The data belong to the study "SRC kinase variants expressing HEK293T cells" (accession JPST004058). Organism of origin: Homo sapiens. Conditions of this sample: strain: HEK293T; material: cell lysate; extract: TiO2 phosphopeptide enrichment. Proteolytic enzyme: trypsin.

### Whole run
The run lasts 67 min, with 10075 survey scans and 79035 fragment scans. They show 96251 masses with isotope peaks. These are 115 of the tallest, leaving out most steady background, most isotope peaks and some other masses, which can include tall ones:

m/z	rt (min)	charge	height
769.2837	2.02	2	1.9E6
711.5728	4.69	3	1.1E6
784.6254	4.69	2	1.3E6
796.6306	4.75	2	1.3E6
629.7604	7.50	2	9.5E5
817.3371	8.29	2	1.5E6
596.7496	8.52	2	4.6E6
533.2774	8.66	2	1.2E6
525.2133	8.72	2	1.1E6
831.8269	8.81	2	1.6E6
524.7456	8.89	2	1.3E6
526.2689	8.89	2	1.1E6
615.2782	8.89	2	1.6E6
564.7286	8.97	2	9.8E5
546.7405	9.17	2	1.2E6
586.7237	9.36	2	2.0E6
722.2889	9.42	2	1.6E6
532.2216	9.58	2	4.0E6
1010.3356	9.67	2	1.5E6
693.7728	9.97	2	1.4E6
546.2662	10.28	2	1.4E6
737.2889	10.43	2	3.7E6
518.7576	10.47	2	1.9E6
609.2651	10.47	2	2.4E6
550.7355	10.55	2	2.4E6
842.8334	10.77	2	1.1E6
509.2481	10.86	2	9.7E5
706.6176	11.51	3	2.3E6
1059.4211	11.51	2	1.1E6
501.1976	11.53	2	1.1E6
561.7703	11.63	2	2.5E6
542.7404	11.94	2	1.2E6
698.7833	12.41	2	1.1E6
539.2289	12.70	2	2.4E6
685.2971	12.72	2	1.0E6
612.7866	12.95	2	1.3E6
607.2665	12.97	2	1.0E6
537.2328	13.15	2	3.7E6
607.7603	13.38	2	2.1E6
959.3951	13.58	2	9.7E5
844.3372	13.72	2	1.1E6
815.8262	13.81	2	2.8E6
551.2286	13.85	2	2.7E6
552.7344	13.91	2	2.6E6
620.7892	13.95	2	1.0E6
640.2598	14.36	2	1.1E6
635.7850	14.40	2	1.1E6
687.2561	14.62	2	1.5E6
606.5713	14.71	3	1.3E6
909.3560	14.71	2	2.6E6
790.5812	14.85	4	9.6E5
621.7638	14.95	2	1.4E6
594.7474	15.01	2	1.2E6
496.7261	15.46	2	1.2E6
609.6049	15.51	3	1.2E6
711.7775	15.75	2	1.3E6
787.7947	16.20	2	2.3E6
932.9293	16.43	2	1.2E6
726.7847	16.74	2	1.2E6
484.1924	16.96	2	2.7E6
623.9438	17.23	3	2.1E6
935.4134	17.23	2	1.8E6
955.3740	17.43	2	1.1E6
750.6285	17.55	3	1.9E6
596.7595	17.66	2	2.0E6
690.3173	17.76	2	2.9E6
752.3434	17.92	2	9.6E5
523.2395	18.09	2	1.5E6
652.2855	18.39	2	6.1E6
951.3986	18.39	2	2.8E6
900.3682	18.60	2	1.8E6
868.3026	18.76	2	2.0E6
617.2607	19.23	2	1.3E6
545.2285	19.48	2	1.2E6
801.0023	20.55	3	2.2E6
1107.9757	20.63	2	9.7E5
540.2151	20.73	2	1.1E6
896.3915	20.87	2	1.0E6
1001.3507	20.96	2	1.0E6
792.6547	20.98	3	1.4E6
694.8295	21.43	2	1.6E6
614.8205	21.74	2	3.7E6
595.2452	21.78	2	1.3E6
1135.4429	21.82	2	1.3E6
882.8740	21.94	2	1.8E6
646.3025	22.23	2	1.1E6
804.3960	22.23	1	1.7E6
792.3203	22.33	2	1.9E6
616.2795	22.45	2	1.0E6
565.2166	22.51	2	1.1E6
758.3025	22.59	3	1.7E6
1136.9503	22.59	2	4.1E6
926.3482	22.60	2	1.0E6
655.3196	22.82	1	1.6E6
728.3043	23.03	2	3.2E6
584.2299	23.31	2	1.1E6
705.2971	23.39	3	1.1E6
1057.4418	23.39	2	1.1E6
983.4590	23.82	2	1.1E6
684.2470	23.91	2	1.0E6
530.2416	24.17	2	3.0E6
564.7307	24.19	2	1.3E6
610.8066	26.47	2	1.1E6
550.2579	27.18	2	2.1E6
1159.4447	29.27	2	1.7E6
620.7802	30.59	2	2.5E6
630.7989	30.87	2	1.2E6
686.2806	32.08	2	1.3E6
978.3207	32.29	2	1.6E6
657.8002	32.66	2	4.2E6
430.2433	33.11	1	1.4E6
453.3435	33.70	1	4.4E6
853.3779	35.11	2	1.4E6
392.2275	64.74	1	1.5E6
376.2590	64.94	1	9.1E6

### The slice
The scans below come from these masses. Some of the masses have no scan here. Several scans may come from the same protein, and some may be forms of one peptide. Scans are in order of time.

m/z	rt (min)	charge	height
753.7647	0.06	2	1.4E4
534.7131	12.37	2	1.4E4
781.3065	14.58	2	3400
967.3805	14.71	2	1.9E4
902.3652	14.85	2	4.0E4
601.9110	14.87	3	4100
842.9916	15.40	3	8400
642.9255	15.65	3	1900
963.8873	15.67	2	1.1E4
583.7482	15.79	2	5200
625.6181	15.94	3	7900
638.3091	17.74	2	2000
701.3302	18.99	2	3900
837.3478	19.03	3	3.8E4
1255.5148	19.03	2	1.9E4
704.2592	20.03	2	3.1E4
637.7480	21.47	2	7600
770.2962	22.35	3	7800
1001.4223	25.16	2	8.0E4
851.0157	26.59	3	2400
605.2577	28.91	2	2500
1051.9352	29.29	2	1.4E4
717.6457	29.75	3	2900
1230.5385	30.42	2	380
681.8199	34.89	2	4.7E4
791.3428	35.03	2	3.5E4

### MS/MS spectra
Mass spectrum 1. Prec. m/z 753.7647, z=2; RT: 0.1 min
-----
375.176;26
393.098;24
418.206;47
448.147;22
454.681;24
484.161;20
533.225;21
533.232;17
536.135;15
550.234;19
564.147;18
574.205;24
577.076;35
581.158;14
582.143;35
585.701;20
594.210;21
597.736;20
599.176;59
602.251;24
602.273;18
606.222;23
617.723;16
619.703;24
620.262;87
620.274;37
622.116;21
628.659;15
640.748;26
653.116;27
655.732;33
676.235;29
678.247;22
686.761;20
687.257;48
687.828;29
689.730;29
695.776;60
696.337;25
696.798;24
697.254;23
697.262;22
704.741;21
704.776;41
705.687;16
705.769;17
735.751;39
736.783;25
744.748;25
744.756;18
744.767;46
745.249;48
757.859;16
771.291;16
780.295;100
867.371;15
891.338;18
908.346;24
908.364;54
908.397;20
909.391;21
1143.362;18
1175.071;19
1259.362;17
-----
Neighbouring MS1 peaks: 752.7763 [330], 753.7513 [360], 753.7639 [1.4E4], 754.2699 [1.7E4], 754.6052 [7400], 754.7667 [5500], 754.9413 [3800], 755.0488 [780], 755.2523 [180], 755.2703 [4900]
Fragment assignments:
418.206 → y4
533.232 → y5 +D
620.262 → y6 +S
780.295 → y7 +C(cam)
908.346 → y8 +Q
454.681 → y8++
689.730 → y12++
599.176 → b5
602.251 → y6-H2O
891.338 → y8-NH3
640.748 → y12-H3PO4++
581.158 → b5-H2O
582.143 → b5-NH3
704.776 → precursor-H3PO4++
744.756 → precursor-H2O++
745.249 → precursor-NH3++
Best candidate: QSS(ph)SEQC(cam)SDGEGR
Match probability: 50%
Also possible: QSSS(ph)EQC(cam)SDGEGR, probability 30%; QS(ph)SSEQC(cam)SDGEGR, probability 15%
The peaks do not settle the modification site.
Source protein: a variant or close relative of TBC1 domain family member 4 (TBC1D4, O60343)

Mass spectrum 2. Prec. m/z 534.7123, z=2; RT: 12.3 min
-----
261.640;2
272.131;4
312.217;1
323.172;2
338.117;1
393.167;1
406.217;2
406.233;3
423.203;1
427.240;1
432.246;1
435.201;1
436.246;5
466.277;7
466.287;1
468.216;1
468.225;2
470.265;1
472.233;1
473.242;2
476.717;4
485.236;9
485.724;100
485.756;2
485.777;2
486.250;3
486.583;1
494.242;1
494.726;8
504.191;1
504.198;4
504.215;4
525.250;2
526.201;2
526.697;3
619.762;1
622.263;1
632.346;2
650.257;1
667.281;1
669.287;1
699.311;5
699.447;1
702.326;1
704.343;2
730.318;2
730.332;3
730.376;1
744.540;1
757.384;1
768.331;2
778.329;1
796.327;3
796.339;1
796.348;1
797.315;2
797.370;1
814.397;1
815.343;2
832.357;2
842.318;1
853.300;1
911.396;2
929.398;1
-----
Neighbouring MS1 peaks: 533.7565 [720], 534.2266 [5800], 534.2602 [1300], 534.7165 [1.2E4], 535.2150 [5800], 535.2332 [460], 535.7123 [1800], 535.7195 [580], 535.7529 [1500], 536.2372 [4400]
Fragment assignments:
272.131 → b2 +RD
435.201 → b3 +Y
699.311 → y5-H3PO4
504.215 → b4-H3PO4
667.281 → b5-H3PO4
796.327 → b6-H3PO4
485.724 → precursor-H3PO4++
526.201 → precursor-NH3++
Best candidate: RDYS(ph)YER
Match probability: 98%
Also possible: -
Source protein: Protein PRRC2A (PRRC2A, P48634)

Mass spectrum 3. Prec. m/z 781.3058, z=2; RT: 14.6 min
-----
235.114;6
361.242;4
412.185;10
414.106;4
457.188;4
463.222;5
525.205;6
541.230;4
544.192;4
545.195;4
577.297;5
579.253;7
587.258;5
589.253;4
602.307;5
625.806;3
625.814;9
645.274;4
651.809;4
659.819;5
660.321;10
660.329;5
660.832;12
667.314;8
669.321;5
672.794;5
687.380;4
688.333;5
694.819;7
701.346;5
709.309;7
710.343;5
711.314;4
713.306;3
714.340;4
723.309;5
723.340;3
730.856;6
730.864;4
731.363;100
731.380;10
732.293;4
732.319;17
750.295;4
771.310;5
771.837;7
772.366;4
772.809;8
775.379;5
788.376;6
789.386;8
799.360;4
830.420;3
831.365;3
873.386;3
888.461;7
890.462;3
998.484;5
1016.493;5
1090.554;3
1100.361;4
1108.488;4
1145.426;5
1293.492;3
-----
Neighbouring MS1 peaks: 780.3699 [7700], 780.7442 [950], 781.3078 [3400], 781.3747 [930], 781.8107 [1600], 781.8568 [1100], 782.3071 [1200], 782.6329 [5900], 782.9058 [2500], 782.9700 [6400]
Fragment assignments:
361.242 → y3 +LTK
723.340 → y6 +SC(cam)D
1293.492 → y12
457.188 → b4
1108.488 → y11-H3PO4
732.319 → precursor-H3PO4++
Best candidate: MHSTGTGS(ph)SC(cam)DLTK
Match probability: 45%
Also possible: MHSTGT(ph)GSSC(cam)DLTK, probability 25%; MHSTGTGSS(ph)C(cam)DLTK, probability 10%
The peaks do not settle the modification site.
Source protein: Rho GTPase-activating protein 31 (ARHGAP31, Q2M1Z3)

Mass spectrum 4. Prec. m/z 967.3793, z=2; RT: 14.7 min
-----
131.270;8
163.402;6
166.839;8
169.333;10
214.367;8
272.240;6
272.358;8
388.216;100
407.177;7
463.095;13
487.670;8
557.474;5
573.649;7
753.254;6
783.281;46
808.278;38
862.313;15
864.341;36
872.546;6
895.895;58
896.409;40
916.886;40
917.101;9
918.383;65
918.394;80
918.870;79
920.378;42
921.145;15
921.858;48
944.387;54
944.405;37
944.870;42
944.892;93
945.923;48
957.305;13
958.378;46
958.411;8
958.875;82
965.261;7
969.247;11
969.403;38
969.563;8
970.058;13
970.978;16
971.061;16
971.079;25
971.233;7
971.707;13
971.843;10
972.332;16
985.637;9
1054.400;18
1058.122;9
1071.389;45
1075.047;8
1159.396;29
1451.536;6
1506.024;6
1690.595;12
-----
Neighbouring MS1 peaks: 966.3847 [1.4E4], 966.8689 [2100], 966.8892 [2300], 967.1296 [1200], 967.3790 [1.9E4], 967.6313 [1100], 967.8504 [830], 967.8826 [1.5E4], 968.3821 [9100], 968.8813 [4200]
Fragment assignments:
388.216 → y4
1159.396 → b10
808.278 → b14-H2O++
918.394 → precursor-H3PO4++
958.378 → precursor-H2O++
958.875 → precursor-NH3++
Best candidate: S(ph)RSTC(cam)GDSEVEEESPGK
Match probability: 40%
Also possible: SRS(ph)TC(cam)GDSEVEEESPGK, probability 10%; SRST(ph)C(cam)GDSEVEEESPGK, probability 5%
The peaks do not settle the modification site.
Source protein: Bromodomain-containing protein 1 (BRD1, O95696), if the peptide is right

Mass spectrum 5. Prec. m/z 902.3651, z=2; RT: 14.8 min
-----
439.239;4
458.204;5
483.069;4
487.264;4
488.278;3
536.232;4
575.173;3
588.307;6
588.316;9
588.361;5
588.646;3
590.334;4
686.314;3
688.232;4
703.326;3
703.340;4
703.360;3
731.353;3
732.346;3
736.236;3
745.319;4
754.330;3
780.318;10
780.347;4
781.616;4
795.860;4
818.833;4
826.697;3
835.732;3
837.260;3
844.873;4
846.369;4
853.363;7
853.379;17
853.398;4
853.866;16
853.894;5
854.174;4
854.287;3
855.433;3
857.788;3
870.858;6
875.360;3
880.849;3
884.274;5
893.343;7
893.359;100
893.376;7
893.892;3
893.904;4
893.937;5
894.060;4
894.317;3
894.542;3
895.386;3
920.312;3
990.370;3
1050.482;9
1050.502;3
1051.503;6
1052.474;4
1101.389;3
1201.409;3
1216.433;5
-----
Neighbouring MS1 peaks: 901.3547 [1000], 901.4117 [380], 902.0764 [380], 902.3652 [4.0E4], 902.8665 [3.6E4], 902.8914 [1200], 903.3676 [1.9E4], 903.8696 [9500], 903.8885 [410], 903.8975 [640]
Fragment assignments:
487.264 → y4
588.307 → y5 +T
703.340 → y6 +D
1050.482 → y9 +PSY
780.318 → y13++
458.204 → b4
1101.389 → b9
1216.433 → b10 +D
686.314 → y6-NH3
731.353 → y13-H3PO4++
736.236 → b6-H2O
920.312 → b8-H2O
853.379 → precursor-H3PO4++
893.359 → precursor-H2O++
Best candidate: EDGRES(ph)PSYDTPSQR
Match probability: 90%
Also possible: -
Source protein: Isoform 6 of Sodium bicarbonate cotransporter 3 (SLC4A7, Q9Y6M7-6) (or a close relative)

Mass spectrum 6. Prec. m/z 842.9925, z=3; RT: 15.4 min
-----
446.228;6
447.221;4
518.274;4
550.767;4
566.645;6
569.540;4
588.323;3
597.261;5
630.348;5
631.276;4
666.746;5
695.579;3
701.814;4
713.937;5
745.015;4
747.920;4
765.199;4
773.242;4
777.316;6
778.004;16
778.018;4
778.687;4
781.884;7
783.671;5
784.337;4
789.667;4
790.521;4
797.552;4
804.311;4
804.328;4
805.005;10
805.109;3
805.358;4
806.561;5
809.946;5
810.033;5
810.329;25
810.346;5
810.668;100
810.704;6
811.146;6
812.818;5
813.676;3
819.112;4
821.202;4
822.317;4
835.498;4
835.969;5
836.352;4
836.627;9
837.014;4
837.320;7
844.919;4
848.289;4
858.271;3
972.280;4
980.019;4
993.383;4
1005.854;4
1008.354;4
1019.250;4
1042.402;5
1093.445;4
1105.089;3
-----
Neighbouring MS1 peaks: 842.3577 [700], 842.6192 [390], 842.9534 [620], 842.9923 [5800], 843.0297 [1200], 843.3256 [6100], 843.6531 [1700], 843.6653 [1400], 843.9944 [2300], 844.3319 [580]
Fragment assignments:
446.228 → y4
630.348 → y6 +LA
1005.854 → b16++
777.316 → b6-NH3
666.746 → b11-NH3++
810.329 → precursor-H3PO4+++
837.320 → precursor-NH3+++
Best candidate: RQRGS(ph)ETGS(ph)ETHES(ph)DLAPSDK
Match probability: 10%
Also possible: RQRGS(ph)ETGS(ph)ET(ph)HESDLAPSDK, probability 10%; RQRGS(ph)ETGSET(ph)HES(ph)DLAPSDK, probability 5%; RQRGSETGS(ph)ET(ph)HES(ph)DLAPSDK, probability 5%
The peaks do not settle the modification site.
Source protein: Protein PRRC2A (PRRC2A, P48634), if the peptide is right

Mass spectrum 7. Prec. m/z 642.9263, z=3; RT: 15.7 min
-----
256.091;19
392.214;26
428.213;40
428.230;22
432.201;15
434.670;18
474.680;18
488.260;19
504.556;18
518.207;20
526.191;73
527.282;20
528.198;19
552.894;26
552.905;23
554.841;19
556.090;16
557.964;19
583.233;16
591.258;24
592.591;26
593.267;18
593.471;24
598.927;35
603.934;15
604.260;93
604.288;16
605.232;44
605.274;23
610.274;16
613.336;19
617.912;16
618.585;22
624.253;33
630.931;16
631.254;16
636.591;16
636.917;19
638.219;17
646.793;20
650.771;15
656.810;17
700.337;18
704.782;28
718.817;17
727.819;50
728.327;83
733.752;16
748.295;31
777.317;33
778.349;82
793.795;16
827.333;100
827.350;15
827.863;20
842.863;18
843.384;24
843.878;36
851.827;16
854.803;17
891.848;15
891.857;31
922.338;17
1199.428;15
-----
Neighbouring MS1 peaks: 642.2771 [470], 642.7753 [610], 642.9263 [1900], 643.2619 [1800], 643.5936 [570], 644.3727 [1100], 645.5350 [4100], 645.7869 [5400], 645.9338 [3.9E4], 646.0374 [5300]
Fragment assignments:
526.191 → y4
704.782 → y12++
748.295 → y13++ +S
827.333 → y15++ +TG
891.857 → y16++ +E
428.213 → y4-H3PO4
631.254 → y11-H2O++
727.819 → y14-H3PO4++
778.349 → y15-H3PO4++
842.863 → y16-H3PO4++
256.091 → b3-H2O
434.670 → b9-H2O++
1199.428 → b12-H2O
610.274 → precursor-H3PO4+++
636.917 → precursor-H2O+++
Best candidate: GSETGSETHESDLAPS(ph)DK
Match probability: 90%
Also possible: -
Source protein: Protein PRRC2A (PRRC2A, P48634)

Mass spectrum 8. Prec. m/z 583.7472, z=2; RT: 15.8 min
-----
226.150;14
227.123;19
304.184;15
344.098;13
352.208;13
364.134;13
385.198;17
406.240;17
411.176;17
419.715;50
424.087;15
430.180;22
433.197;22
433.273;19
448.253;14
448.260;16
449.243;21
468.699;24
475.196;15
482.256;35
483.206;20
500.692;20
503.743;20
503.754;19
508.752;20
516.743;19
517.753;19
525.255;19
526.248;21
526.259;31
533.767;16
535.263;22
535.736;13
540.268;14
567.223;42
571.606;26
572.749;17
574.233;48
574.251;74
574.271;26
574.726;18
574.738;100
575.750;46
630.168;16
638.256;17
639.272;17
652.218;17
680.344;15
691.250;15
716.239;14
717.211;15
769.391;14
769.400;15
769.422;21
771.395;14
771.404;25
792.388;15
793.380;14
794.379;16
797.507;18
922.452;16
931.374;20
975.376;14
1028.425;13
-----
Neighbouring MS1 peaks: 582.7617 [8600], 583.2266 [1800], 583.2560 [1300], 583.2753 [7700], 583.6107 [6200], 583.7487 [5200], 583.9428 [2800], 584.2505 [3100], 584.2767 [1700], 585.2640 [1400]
Fragment assignments:
448.253 → y4
769.400 → y7 +PSH
385.198 → y7++
468.699 → y8++ +S(ph)
419.715 → y8-H3PO4++
574.738 → precursor-H2O++
Best candidate: ETS(ph)PSHPGFK
Match probability: 85%
Also possible: -
Source protein: Transforming acidic coiled-coil-containing protein 2 (TACC2, O95359)

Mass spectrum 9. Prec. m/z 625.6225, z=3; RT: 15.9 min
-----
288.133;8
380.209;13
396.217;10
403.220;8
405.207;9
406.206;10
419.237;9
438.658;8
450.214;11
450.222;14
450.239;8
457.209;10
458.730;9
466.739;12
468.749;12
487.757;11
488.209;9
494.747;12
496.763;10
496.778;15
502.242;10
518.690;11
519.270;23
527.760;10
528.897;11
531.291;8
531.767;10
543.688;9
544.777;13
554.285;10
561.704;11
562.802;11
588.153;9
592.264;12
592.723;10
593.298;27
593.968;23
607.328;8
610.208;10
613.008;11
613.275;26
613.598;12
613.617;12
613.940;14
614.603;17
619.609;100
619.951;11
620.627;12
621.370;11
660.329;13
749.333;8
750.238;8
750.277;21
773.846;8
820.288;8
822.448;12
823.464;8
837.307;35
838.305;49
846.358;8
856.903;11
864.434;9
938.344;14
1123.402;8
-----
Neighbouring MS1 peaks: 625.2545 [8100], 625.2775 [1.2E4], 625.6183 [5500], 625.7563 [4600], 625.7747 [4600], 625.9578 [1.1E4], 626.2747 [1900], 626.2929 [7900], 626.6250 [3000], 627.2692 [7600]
Fragment assignments:
450.222 → y4
750.277 → y6 +GY(ph)
837.307 → y7 +S
938.344 → y8 +T
621.370 → b6
822.448 → b8 +NS
468.749 → b9++ +N
519.270 → b10++ +T
820.288 → y7-NH3
561.704 → y10-NH3++
419.237 → b4-H2O
403.220 → b8-NH3++
554.285 → b11-NH3++
619.609 → precursor-NH3+++
838.305 → y7 isotope
Best candidate: KPNPLANSNTSGY(ph)SESK as its M+1 isotope
Match probability: 35%
Also possible: -
Source protein: E3 ubiquitin-protein ligase TRIP12 (TRIP12, Q14669), if the peptide is right

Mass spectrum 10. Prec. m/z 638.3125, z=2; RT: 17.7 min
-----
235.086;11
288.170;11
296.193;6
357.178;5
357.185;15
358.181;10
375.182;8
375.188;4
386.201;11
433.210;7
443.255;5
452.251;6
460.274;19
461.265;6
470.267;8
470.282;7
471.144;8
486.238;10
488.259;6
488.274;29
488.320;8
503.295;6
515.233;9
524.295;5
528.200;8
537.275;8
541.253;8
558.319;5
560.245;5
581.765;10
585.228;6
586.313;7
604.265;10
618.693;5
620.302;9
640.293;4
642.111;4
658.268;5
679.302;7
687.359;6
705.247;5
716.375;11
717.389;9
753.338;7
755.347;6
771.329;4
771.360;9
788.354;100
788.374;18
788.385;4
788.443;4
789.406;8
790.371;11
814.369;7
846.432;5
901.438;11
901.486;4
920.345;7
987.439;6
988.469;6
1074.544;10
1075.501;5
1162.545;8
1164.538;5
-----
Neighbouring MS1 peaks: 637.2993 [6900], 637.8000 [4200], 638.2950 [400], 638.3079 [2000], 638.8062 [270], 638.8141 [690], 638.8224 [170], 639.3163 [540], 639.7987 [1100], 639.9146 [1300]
Fragment assignments:
433.210 → y4
604.265 → y6 +GN
788.354 → y8 +PS
901.438 → y9 +L
988.469 → y10 +S
1075.501 → y11 +S
1162.545 → y12 +S
581.765 → y12++
375.188 → b4
488.274 → b5 +L
771.329 → y8-NH3
357.178 → b4-H2O
470.267 → b5-H2O
460.274 → a5
585.228 → PSGNNN(deam) internal
Best candidate: ISSSLPSGNNN(deam)GK
Match probability: 75%
Also possible: ISSSLPSGNN(deam)NGK, probability 15%; ISSSLPSGN(deam)NNGK, probability 5%
The peaks do not settle the modification site.
Source protein: Integrator complex subunit 12 (INTS12, Q96CB8)

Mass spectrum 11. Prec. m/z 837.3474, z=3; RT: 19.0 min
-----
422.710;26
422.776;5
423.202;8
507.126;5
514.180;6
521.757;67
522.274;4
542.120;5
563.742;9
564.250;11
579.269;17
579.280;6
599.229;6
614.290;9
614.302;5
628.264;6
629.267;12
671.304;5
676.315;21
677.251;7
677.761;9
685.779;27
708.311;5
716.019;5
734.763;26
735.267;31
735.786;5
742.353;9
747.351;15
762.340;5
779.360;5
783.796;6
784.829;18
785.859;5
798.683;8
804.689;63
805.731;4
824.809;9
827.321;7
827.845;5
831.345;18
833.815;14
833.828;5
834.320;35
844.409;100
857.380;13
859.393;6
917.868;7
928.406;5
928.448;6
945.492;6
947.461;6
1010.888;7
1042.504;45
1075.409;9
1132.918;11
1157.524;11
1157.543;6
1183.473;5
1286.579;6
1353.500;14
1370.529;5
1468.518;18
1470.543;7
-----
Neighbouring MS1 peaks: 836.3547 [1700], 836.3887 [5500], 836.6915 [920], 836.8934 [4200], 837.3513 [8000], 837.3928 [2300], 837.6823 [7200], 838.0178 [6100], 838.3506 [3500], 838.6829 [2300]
Fragment assignments:
676.315 → y6
747.351 → y7 +A
844.409 → y8 +P
422.710 → y8++
1042.504 → y10 +PT
521.757 → y10++
1157.524 → y11 +D
579.269 → y11++
1286.579 → y12 +E
708.311 → y13++ +E
827.321 → y15++ +AS(ph)
614.290 → b5
671.304 → b6 +G
742.353 → b7 +A
857.380 → b8 +D
928.406 → b9 +A
1353.500 → b12 +S(ph)EE
677.251 → b12++
1468.518 → b13 +D
734.763 → b13++
833.815 → b15++ +PT
917.868 → b17++ +PA
1010.888 → b19++ +GE
1075.409 → b20++ +E
1132.918 → b21++ +D
563.742 → b11-H3PO4++
628.264 → b12-H3PO4++
1370.529 → b13-H3PO4
685.779 → b13-H3PO4++
784.829 → b15-H3PO4++
824.809 → b15-H2O++
804.689 → precursor-H3PO4+++
831.345 → precursor-H2O+++
599.229 → PAGEED internal
735.267 → b13++ isotope
Best candidate: ARQEEGADAS(ph)EEDPTPAGEEDVK
Match probability: 99%
Also possible: -
Source protein: Glutamate-rich protein 1 (ERICH1, Q86X53)

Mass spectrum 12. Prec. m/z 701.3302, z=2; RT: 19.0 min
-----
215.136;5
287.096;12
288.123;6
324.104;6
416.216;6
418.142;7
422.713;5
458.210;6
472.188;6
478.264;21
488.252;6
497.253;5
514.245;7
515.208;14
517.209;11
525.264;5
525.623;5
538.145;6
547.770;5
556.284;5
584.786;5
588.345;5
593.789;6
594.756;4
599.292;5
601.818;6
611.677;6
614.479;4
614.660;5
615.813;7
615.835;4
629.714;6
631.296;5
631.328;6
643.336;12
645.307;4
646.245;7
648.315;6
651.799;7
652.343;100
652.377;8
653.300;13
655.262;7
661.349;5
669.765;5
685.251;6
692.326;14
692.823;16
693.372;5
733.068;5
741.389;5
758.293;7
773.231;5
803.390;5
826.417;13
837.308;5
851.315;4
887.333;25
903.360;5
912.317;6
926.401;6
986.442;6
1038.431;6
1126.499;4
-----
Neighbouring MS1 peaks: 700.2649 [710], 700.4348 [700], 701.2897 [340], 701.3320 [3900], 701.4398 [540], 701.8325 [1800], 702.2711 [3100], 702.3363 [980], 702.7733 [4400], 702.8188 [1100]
Fragment assignments:
478.264 → y4
986.442 → y8
593.789 → y10++ +LS
416.216 → b4
488.252 → y9-H3PO4++
584.786 → y10-H2O++
601.818 → y11-H3PO4++
826.417 → b8-H3PO4
652.343 → precursor-H3PO4++
692.326 → precursor-H2O++
692.823 → precursor-NH3++
Best candidate: TNLSGRQS(ph)PSFK
Match probability: 85%
Also possible: -
Source protein: Serine/threonine-protein phosphatase 4 regulatory subunit 3A (PPP4R3A, Q6IN85)

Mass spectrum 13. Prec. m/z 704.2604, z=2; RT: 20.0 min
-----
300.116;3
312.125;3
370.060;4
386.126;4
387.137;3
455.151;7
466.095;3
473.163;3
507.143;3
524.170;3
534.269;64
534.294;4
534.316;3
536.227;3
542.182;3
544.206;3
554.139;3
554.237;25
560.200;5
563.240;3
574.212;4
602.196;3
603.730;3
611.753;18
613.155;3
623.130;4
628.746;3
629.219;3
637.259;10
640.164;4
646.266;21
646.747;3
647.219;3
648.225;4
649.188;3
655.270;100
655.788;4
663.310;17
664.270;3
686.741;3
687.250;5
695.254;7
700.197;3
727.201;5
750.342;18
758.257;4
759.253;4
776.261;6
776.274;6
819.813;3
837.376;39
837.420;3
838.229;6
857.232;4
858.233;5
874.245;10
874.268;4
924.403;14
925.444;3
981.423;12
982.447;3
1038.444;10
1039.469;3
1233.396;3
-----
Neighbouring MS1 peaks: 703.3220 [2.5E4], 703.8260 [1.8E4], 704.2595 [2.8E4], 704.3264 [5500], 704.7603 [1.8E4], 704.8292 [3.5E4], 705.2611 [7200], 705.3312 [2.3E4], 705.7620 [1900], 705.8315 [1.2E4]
Fragment assignments:
534.269 → y4
663.310 → y5 +E
750.342 → y6 +S
837.376 → y7 +S
924.403 → y8 +S
981.423 → y9 +G
1038.444 → y10 +G
370.060 → b3 +SDS(ph)
874.245 → b9
1233.396 → b12 +PFD
554.237 → y11-H3PO4++
611.753 → y12-H3PO4++
386.126 → b5-H3PO4
466.095 → b5-H2O
473.163 → b6-H3PO4
560.200 → b7-H3PO4
640.164 → b7-H2O
647.219 → b8-H3PO4
727.201 → b8-H2O
776.274 → b9-H3PO4
655.270 → precursor-H3PO4++
695.254 → precursor-H2O++
Best candidate: SDS(ph)GGSSSEPFDR
Match probability: 95%
Also possible: S(ph)DSGGSSSEPFDR, probability 5%
The peaks do not settle the modification site.
Source protein: Protein PRRC2A (PRRC2A, P48634)

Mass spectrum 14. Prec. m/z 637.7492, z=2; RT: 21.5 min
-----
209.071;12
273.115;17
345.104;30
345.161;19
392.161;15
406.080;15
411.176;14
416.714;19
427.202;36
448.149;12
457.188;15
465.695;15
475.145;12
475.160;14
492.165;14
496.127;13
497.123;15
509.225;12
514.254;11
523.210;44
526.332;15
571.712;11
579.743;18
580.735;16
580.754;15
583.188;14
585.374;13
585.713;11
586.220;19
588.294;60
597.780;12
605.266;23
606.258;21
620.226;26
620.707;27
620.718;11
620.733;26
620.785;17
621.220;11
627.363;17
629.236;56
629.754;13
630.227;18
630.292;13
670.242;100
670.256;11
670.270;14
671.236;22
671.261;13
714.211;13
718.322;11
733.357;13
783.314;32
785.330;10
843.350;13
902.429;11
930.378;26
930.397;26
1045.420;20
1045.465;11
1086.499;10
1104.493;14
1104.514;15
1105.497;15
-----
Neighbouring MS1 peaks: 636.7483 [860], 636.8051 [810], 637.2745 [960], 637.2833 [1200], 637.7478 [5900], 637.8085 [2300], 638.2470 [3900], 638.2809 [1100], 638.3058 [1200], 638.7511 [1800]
Fragment assignments:
427.202 → y3 +HDR
670.242 → y4 +Y(ph)
783.314 → y5 +I
392.161 → y5++
930.378 → y6 +F
465.695 → y6++
1045.420 → y7 +D
523.210 → y7++
345.104 → b3 +DND
492.165 → b4 +F
605.266 → b5 +I
273.115 → y2-NH3
457.188 → y6-NH3++
571.712 → y8-NH3++
475.145 → b4-NH3
629.236 → precursor-NH3++
Best candidate: DNDFIY(ph)HDR
Match probability: 99%
Also possible: -
Source protein: Programmed cell death 6-interacting protein (PDCD6IP, Q8WUM4)

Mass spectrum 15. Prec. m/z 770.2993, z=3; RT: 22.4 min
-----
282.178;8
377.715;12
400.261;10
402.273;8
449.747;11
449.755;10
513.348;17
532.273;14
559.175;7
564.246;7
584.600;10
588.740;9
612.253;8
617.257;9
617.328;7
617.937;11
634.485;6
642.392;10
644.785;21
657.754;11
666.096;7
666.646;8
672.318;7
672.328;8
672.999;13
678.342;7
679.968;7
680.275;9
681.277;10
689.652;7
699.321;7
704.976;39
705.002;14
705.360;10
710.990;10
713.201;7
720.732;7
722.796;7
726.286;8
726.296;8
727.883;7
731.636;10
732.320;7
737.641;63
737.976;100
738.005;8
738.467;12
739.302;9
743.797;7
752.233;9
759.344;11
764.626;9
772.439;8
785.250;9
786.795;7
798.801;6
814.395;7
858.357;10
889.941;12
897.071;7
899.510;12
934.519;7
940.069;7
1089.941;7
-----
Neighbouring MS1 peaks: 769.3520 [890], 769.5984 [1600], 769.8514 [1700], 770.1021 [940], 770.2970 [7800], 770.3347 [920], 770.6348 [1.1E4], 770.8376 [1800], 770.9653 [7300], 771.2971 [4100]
Fragment assignments:
400.261 → y3 +PKR
513.348 → y4 +I
642.392 → y5 +E
532.273 → y8++ +EYE
726.286 → b6
720.732 → b12-H3PO4++
785.250 → b13-H3PO4++
737.641 → precursor-H3PO4+++
764.626 → precursor-NH3+++
737.976 → precursor-H3PO4+++ isotope
Best candidate: TAS(ph)ETRS(ph)EGS(ph)EYEEIPKR
Match probability: 10%
Also possible: T(ph)ASETRS(ph)EGS(ph)EYEEIPKR, probability 10%; T(ph)AS(ph)ETRS(ph)EGSEYEEIPKR, probability 5%; T(ph)AS(ph)ETRSEGS(ph)EYEEIPKR, probability 5%
The peaks do not settle the modification site.
Source protein: Protein PRRC2A (PRRC2A, P48634), if the peptide is right

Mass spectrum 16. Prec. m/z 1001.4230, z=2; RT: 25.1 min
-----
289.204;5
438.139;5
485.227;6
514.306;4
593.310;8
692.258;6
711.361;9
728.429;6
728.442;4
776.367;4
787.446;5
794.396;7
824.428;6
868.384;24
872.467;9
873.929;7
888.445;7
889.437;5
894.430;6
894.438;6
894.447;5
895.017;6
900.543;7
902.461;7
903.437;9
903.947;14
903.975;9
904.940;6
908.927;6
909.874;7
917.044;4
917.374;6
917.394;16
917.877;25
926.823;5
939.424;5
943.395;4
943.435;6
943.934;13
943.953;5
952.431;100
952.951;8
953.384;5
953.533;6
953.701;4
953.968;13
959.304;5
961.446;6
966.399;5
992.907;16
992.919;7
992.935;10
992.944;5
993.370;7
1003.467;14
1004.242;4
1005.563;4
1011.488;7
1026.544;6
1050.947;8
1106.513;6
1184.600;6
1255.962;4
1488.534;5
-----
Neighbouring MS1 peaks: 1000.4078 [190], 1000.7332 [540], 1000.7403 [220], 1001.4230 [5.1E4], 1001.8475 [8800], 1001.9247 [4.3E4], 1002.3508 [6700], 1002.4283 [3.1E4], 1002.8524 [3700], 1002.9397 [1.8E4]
Fragment assignments:
514.306 → y4
1026.544 → y9
1184.600 → y11 +GT
776.367 → y14++ +S(ph)SL
917.374 → y16++ +S(ph)D
1488.534 → b14
824.428 → y7-H2O
868.384 → y16-H3PO4++
952.431 → precursor-H3PO4++
992.907 → precursor-NH3++
Best candidate: APS(ph)DS(ph)SLGTPSDGRPELR
Match probability: 25%
Also possible: APS(ph)DSS(ph)LGTPSDGRPELR, probability 20%; APSDS(ph)S(ph)LGTPSDGRPELR, probability 10%; APS(ph)DSSLGT(ph)PSDGRPELR, probability 10%
The peaks do not settle the modification site.
Source protein: Cdc42-interacting protein 4 (TRIP10, Q15642), if the peptide is right

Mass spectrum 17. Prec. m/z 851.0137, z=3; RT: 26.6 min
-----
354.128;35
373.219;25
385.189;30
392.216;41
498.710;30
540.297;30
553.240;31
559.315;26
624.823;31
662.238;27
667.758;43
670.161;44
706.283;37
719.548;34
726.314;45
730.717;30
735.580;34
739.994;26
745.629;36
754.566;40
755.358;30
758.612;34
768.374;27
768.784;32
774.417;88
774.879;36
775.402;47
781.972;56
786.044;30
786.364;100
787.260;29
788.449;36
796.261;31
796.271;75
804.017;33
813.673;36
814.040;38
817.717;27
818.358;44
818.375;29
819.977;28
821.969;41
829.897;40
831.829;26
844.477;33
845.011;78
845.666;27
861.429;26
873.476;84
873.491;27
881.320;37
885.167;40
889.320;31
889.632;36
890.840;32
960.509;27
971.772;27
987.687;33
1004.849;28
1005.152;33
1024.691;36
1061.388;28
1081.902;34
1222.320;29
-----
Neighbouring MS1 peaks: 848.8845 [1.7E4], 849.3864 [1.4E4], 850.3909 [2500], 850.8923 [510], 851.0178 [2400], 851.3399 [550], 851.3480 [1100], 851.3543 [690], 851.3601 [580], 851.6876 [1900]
Fragment assignments:
373.219 → y3 +TPR
559.315 → y5 +SV
774.417 → y8 +GGT
873.476 → y9 +V
960.509 → y10 +S
553.240 → b4
796.271 → b12++
889.320 → b14++ +SV
730.717 → b11-H2O++
787.260 → b12-H2O++
818.358 → precursor-H3PO4+++
845.011 → precursor-H2O+++
Best candidate: KRTS(ph)STC(cam)S(ph)NES(ph)LSVGGTSVTPR
Match probability: 10%
Also possible: KRTSS(ph)TC(cam)S(ph)NES(ph)LSVGGTSVTPR, probability 10%; KRTS(ph)S(ph)TC(cam)SNES(ph)LSVGGTSVTPR, probability 10%; KRTS(ph)S(ph)TC(cam)S(ph)NESLSVGGTSVTPR, probability 5%
The peaks do not settle the modification site.
Source protein: TBC1 domain family member 4 (TBC1D4, O60343), if the peptide is right

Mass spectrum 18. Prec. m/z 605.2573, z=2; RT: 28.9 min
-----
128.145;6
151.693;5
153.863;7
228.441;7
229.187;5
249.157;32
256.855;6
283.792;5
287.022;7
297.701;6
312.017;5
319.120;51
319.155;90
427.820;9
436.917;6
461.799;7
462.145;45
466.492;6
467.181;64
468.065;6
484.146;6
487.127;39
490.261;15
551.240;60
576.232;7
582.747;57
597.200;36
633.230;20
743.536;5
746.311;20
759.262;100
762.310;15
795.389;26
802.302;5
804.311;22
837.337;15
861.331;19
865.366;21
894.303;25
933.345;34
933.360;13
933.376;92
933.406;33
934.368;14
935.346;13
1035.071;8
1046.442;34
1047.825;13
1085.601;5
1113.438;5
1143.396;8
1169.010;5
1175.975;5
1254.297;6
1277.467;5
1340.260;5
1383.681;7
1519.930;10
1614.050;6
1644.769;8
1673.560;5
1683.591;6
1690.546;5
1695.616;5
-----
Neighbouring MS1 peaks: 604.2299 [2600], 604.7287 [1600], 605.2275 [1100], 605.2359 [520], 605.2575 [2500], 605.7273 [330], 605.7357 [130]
Fragment assignments:
319.155 → y3 +DGK
804.311 → y6 +Y(ph)LE
933.360 → y7 +E
467.181 → y7++
1046.442 → y8 +L
762.310 → b5
249.157 → a2
934.368 → y7 isotope
Best candidate: YLEY(ph)LEDGK
Match probability: 98%
Also possible: -
Source protein: WD repeat-containing protein 26 (WDR26, Q9H7D7)

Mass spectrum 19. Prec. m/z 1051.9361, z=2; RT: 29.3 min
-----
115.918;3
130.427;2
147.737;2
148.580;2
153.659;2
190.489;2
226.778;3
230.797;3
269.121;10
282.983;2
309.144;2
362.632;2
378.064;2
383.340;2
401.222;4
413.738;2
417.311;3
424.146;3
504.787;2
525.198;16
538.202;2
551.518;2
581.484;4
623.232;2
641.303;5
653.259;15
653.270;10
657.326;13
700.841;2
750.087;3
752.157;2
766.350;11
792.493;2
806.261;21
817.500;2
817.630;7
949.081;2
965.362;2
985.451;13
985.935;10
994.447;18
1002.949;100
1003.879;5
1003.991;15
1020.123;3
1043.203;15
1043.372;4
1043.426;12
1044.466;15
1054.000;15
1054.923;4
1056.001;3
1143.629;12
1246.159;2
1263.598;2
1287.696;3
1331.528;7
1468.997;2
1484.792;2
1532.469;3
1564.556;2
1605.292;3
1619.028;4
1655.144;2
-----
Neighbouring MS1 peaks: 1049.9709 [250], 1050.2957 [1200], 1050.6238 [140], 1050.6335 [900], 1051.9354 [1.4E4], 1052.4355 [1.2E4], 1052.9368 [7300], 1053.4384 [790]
Fragment assignments:
525.198 → y4
653.270 → y5 +Q
766.350 → y6 +I
1331.528 → y11
657.326 → b6
269.121 → b3-H2O
1002.949 → precursor-H3PO4++
1043.426 → precursor-NH3++
Best candidate: NATLAWDS(ph)SHSSIQNS(ph)PK
Match probability: 20%
Also possible: NAT(ph)LAWDSSHSSIQNS(ph)PK, probability 20%; NATLAWDSSHS(ph)SIQNS(ph)PK, probability 15%; NATLAWDSSHSS(ph)IQNS(ph)PK, probability 15%
The peaks do not settle the modification site.
Source protein: ATP-binding cassette sub-family C member 5 (ABCC5, O15440), if the peptide is right

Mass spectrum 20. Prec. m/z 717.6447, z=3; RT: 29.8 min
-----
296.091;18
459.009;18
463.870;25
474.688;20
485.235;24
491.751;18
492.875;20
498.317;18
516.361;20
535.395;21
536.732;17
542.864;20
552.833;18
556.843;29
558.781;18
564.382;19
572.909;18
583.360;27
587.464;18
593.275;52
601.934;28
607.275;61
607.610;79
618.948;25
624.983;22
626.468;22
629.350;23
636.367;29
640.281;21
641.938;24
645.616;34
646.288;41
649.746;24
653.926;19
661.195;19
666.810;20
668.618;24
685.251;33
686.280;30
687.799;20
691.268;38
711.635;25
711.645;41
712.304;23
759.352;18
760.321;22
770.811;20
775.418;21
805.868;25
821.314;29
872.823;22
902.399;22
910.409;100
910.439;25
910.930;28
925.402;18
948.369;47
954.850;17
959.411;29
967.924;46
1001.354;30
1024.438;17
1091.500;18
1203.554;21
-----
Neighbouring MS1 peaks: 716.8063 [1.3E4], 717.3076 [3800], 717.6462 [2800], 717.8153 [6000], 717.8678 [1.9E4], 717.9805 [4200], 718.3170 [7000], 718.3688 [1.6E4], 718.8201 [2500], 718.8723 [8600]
Fragment assignments:
691.268 → y5
948.369 → y7 +QE
474.688 → y7++
910.409 → y15++
607.275 → y15+++
967.924 → y16++ +D
645.616 → y16+++
1203.554 → b11
687.799 → y11-H2O++
959.411 → y16-NH3++
536.732 → b10-H2O++
593.275 → b11-H2O++
711.645 → precursor-H2O+++
607.610 → y15+++ isotope
Best candidate: DTDPDSKPFSLQETY(ph)EAK
Match probability: 60%
Also possible: -
Source protein: Septin-11 (SEPTIN11, Q9NVA2) (or a close relative), if the peptide is right

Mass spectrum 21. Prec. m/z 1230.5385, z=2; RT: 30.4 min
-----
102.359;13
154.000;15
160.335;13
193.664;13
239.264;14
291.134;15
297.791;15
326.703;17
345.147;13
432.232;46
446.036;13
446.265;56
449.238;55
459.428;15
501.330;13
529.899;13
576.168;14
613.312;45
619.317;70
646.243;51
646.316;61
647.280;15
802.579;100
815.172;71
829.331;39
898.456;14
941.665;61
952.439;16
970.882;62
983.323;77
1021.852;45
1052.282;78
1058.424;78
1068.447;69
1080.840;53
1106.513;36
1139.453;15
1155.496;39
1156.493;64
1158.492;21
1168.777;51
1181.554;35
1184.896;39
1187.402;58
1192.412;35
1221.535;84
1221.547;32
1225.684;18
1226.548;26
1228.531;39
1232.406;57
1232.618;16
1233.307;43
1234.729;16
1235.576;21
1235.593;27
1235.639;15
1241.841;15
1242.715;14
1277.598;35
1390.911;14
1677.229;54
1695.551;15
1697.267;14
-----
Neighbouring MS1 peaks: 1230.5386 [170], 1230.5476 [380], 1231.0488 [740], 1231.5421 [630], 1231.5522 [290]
Fragment assignments:
446.265 → y4
829.331 → y7 +TDS(ph)
1058.424 → y9 +QT
1155.496 → y10 +P
1226.548 → y11 +A
449.238 → b4
646.316 → b6-H2O
1181.554 → precursor-H3PO4++
1221.535 → precursor-H2O++
Best candidate: SLFTSQPSGEAEAPQTTDS(ph)PTTK
Match probability: 85%
Also possible: -
Source protein: Inactive tyrosine-protein kinase PEAK1 (PEAK1, Q9H792)

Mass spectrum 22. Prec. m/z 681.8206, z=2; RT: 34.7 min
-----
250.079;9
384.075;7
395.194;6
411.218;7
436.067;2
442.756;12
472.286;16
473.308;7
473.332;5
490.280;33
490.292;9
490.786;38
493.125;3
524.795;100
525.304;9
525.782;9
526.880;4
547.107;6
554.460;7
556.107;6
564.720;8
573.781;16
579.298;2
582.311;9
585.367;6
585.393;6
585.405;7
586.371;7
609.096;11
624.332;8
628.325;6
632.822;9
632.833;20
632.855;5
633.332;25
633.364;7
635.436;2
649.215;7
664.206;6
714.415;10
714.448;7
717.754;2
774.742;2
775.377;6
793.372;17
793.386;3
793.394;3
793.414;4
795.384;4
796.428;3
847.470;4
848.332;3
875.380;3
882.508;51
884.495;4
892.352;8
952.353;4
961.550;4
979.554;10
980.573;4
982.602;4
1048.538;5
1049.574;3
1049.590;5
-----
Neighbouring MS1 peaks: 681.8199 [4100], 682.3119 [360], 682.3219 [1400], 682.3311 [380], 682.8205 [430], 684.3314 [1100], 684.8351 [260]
Fragment assignments:
472.286 → y4
585.367 → y5 +L
714.415 → y6 +E
882.508 → y8 +PA
979.554 → y9 +P
490.280 → y9++
573.781 → y10++ +S(ph)
384.075 → b3 +SES(ph)
649.215 → b6 +PPA
961.550 → y9-H2O
524.795 → y10-H3PO4++
793.372 → b8-H3PO4
632.833 → precursor-H3PO4++
395.194 → PPAE internal
490.786 → y9++ isotope
633.332 → precursor-H3PO4++ isotope
Best candidate: SES(ph)PPAELPSLR
Match probability: 98%
Also possible: -
Source protein: E3 ubiquitin-protein ligase TRIP12 (TRIP12, Q14669)

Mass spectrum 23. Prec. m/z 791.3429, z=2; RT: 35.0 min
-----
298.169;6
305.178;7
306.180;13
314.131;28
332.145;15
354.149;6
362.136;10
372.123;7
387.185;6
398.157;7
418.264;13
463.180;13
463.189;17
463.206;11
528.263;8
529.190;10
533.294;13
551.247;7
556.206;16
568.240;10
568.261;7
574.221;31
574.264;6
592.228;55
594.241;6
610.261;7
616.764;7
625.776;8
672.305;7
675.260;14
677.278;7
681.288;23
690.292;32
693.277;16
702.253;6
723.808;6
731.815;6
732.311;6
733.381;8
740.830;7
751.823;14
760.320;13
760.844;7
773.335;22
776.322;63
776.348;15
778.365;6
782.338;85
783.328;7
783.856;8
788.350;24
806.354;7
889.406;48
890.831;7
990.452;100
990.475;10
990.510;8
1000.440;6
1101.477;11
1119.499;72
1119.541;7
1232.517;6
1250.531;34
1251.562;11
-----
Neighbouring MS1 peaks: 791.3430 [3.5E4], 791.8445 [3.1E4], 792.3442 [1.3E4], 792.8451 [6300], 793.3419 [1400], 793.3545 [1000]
Fragment assignments:
305.178 → y3 +GTK
418.264 → y4 +L
533.294 → y5 +D
776.322 → y6 +Y(ph)
889.406 → y7 +I
990.452 → y8 +T
1119.499 → y9 +E
1250.531 → y10 +M
625.776 → y10++
690.292 → y11++ +E
740.830 → y12++ +T
332.145 → b3 +TTE
463.189 → b4 +M
592.228 → b5 +E
693.277 → b6 +T
806.354 → b7 +I
1101.477 → y9-H2O
551.247 → y9-H2O++
1232.517 → y10-H2O
616.764 → y10-H2O++
681.288 → y11-H2O++
731.815 → y12-H2O++
732.311 → y12-NH3++
314.131 → b3-H2O
574.221 → b5-H2O
675.260 → b6-H2O
788.350 → b7-H2O
778.365 → a7
782.338 → precursor-H2O++
362.136 → TEM internal
387.185 → DLGT internal
Best candidate: TTEMETIY(ph)DLGTK
Match probability: 99%
Also possible: -
Source protein: RuvB-like 2 (RUVBL2, Q9Y230)

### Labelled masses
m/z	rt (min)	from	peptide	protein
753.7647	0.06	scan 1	QSS(ph)SEQC(cam)SDGEGR (site uncertain)	a variant or close relative of TBC1D4
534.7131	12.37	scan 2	RDYS(ph)YER	PRRC2A
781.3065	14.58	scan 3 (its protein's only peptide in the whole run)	MHSTGTGS(ph)SC(cam)DLTK (site uncertain)	ARHGAP31 (rests on one peptide)
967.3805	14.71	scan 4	S(ph)RSTC(cam)GDSEVEEESPGK (only a guess)	BRD1, if the peptide is right
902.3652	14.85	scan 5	EDGRES(ph)PSYDTPSQR	SLC4A7 (or a close relative)
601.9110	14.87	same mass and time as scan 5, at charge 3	EDGRES(ph)PSYDTPSQR	SLC4A7 (or a close relative)
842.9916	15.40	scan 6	RQRGS(ph)ETGS(ph)ETHES(ph)DLAPSDK (only a guess)	PRRC2A, if the peptide is right
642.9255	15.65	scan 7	GSETGSETHESDLAPS(ph)DK	PRRC2A
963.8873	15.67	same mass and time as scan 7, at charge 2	GSETGSETHESDLAPS(ph)DK	PRRC2A
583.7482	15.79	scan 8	ETS(ph)PSHPGFK	TACC2
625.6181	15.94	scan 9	KPNPLANSNTSGY(ph)SESK as its M+1 isotope (only a guess)	TRIP12, if the peptide is right
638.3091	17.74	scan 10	ISSSLPSGNNN(deam)GK (site uncertain)	INTS12
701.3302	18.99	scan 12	TNLSGRQS(ph)PSFK	PPP4R3A
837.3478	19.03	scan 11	ARQEEGADAS(ph)EEDPTPAGEEDVK	ERICH1
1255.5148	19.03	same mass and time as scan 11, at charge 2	ARQEEGADAS(ph)EEDPTPAGEEDVK	ERICH1
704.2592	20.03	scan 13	SDS(ph)GGSSSEPFDR (site uncertain)	PRRC2A
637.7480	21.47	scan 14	DNDFIY(ph)HDR	PDCD6IP
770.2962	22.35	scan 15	TAS(ph)ETRS(ph)EGS(ph)EYEEIPKR (only a guess)	PRRC2A, if the peptide is right
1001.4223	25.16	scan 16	APS(ph)DS(ph)SLGTPSDGRPELR (only a guess)	TRIP10, if the peptide is right
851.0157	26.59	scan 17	KRTS(ph)STC(cam)S(ph)NES(ph)LSVGGTSVTPR (only a guess)	TBC1D4, if the peptide is right
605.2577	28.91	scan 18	YLEY(ph)LEDGK	WDR26
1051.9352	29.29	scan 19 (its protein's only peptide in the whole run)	NATLAWDS(ph)SHSSIQNS(ph)PK (only a guess)	ABCC5, if the peptide is right (rests on one peptide)
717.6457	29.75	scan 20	DTDPDSKPFSLQETY(ph)EAK (uncertain)	SEPTIN11 (or a close relative), if the peptide is right
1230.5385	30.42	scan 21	SLFTSQPSGEAEAPQTTDS(ph)PTTK	PEAK1
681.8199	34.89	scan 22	SES(ph)PPAELPSLR	TRIP12
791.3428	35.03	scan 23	TTEMETIY(ph)DLGTK	RUVBL2

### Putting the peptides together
- Scans 2, 7 and 13: 3 peptides of Protein PRRC2A (PRRC2A, P48634). These scans cover residues 759-771, 1011-1017 and 1105-1122 of its 2157 residues. Scans 6 and 15 may belong here too.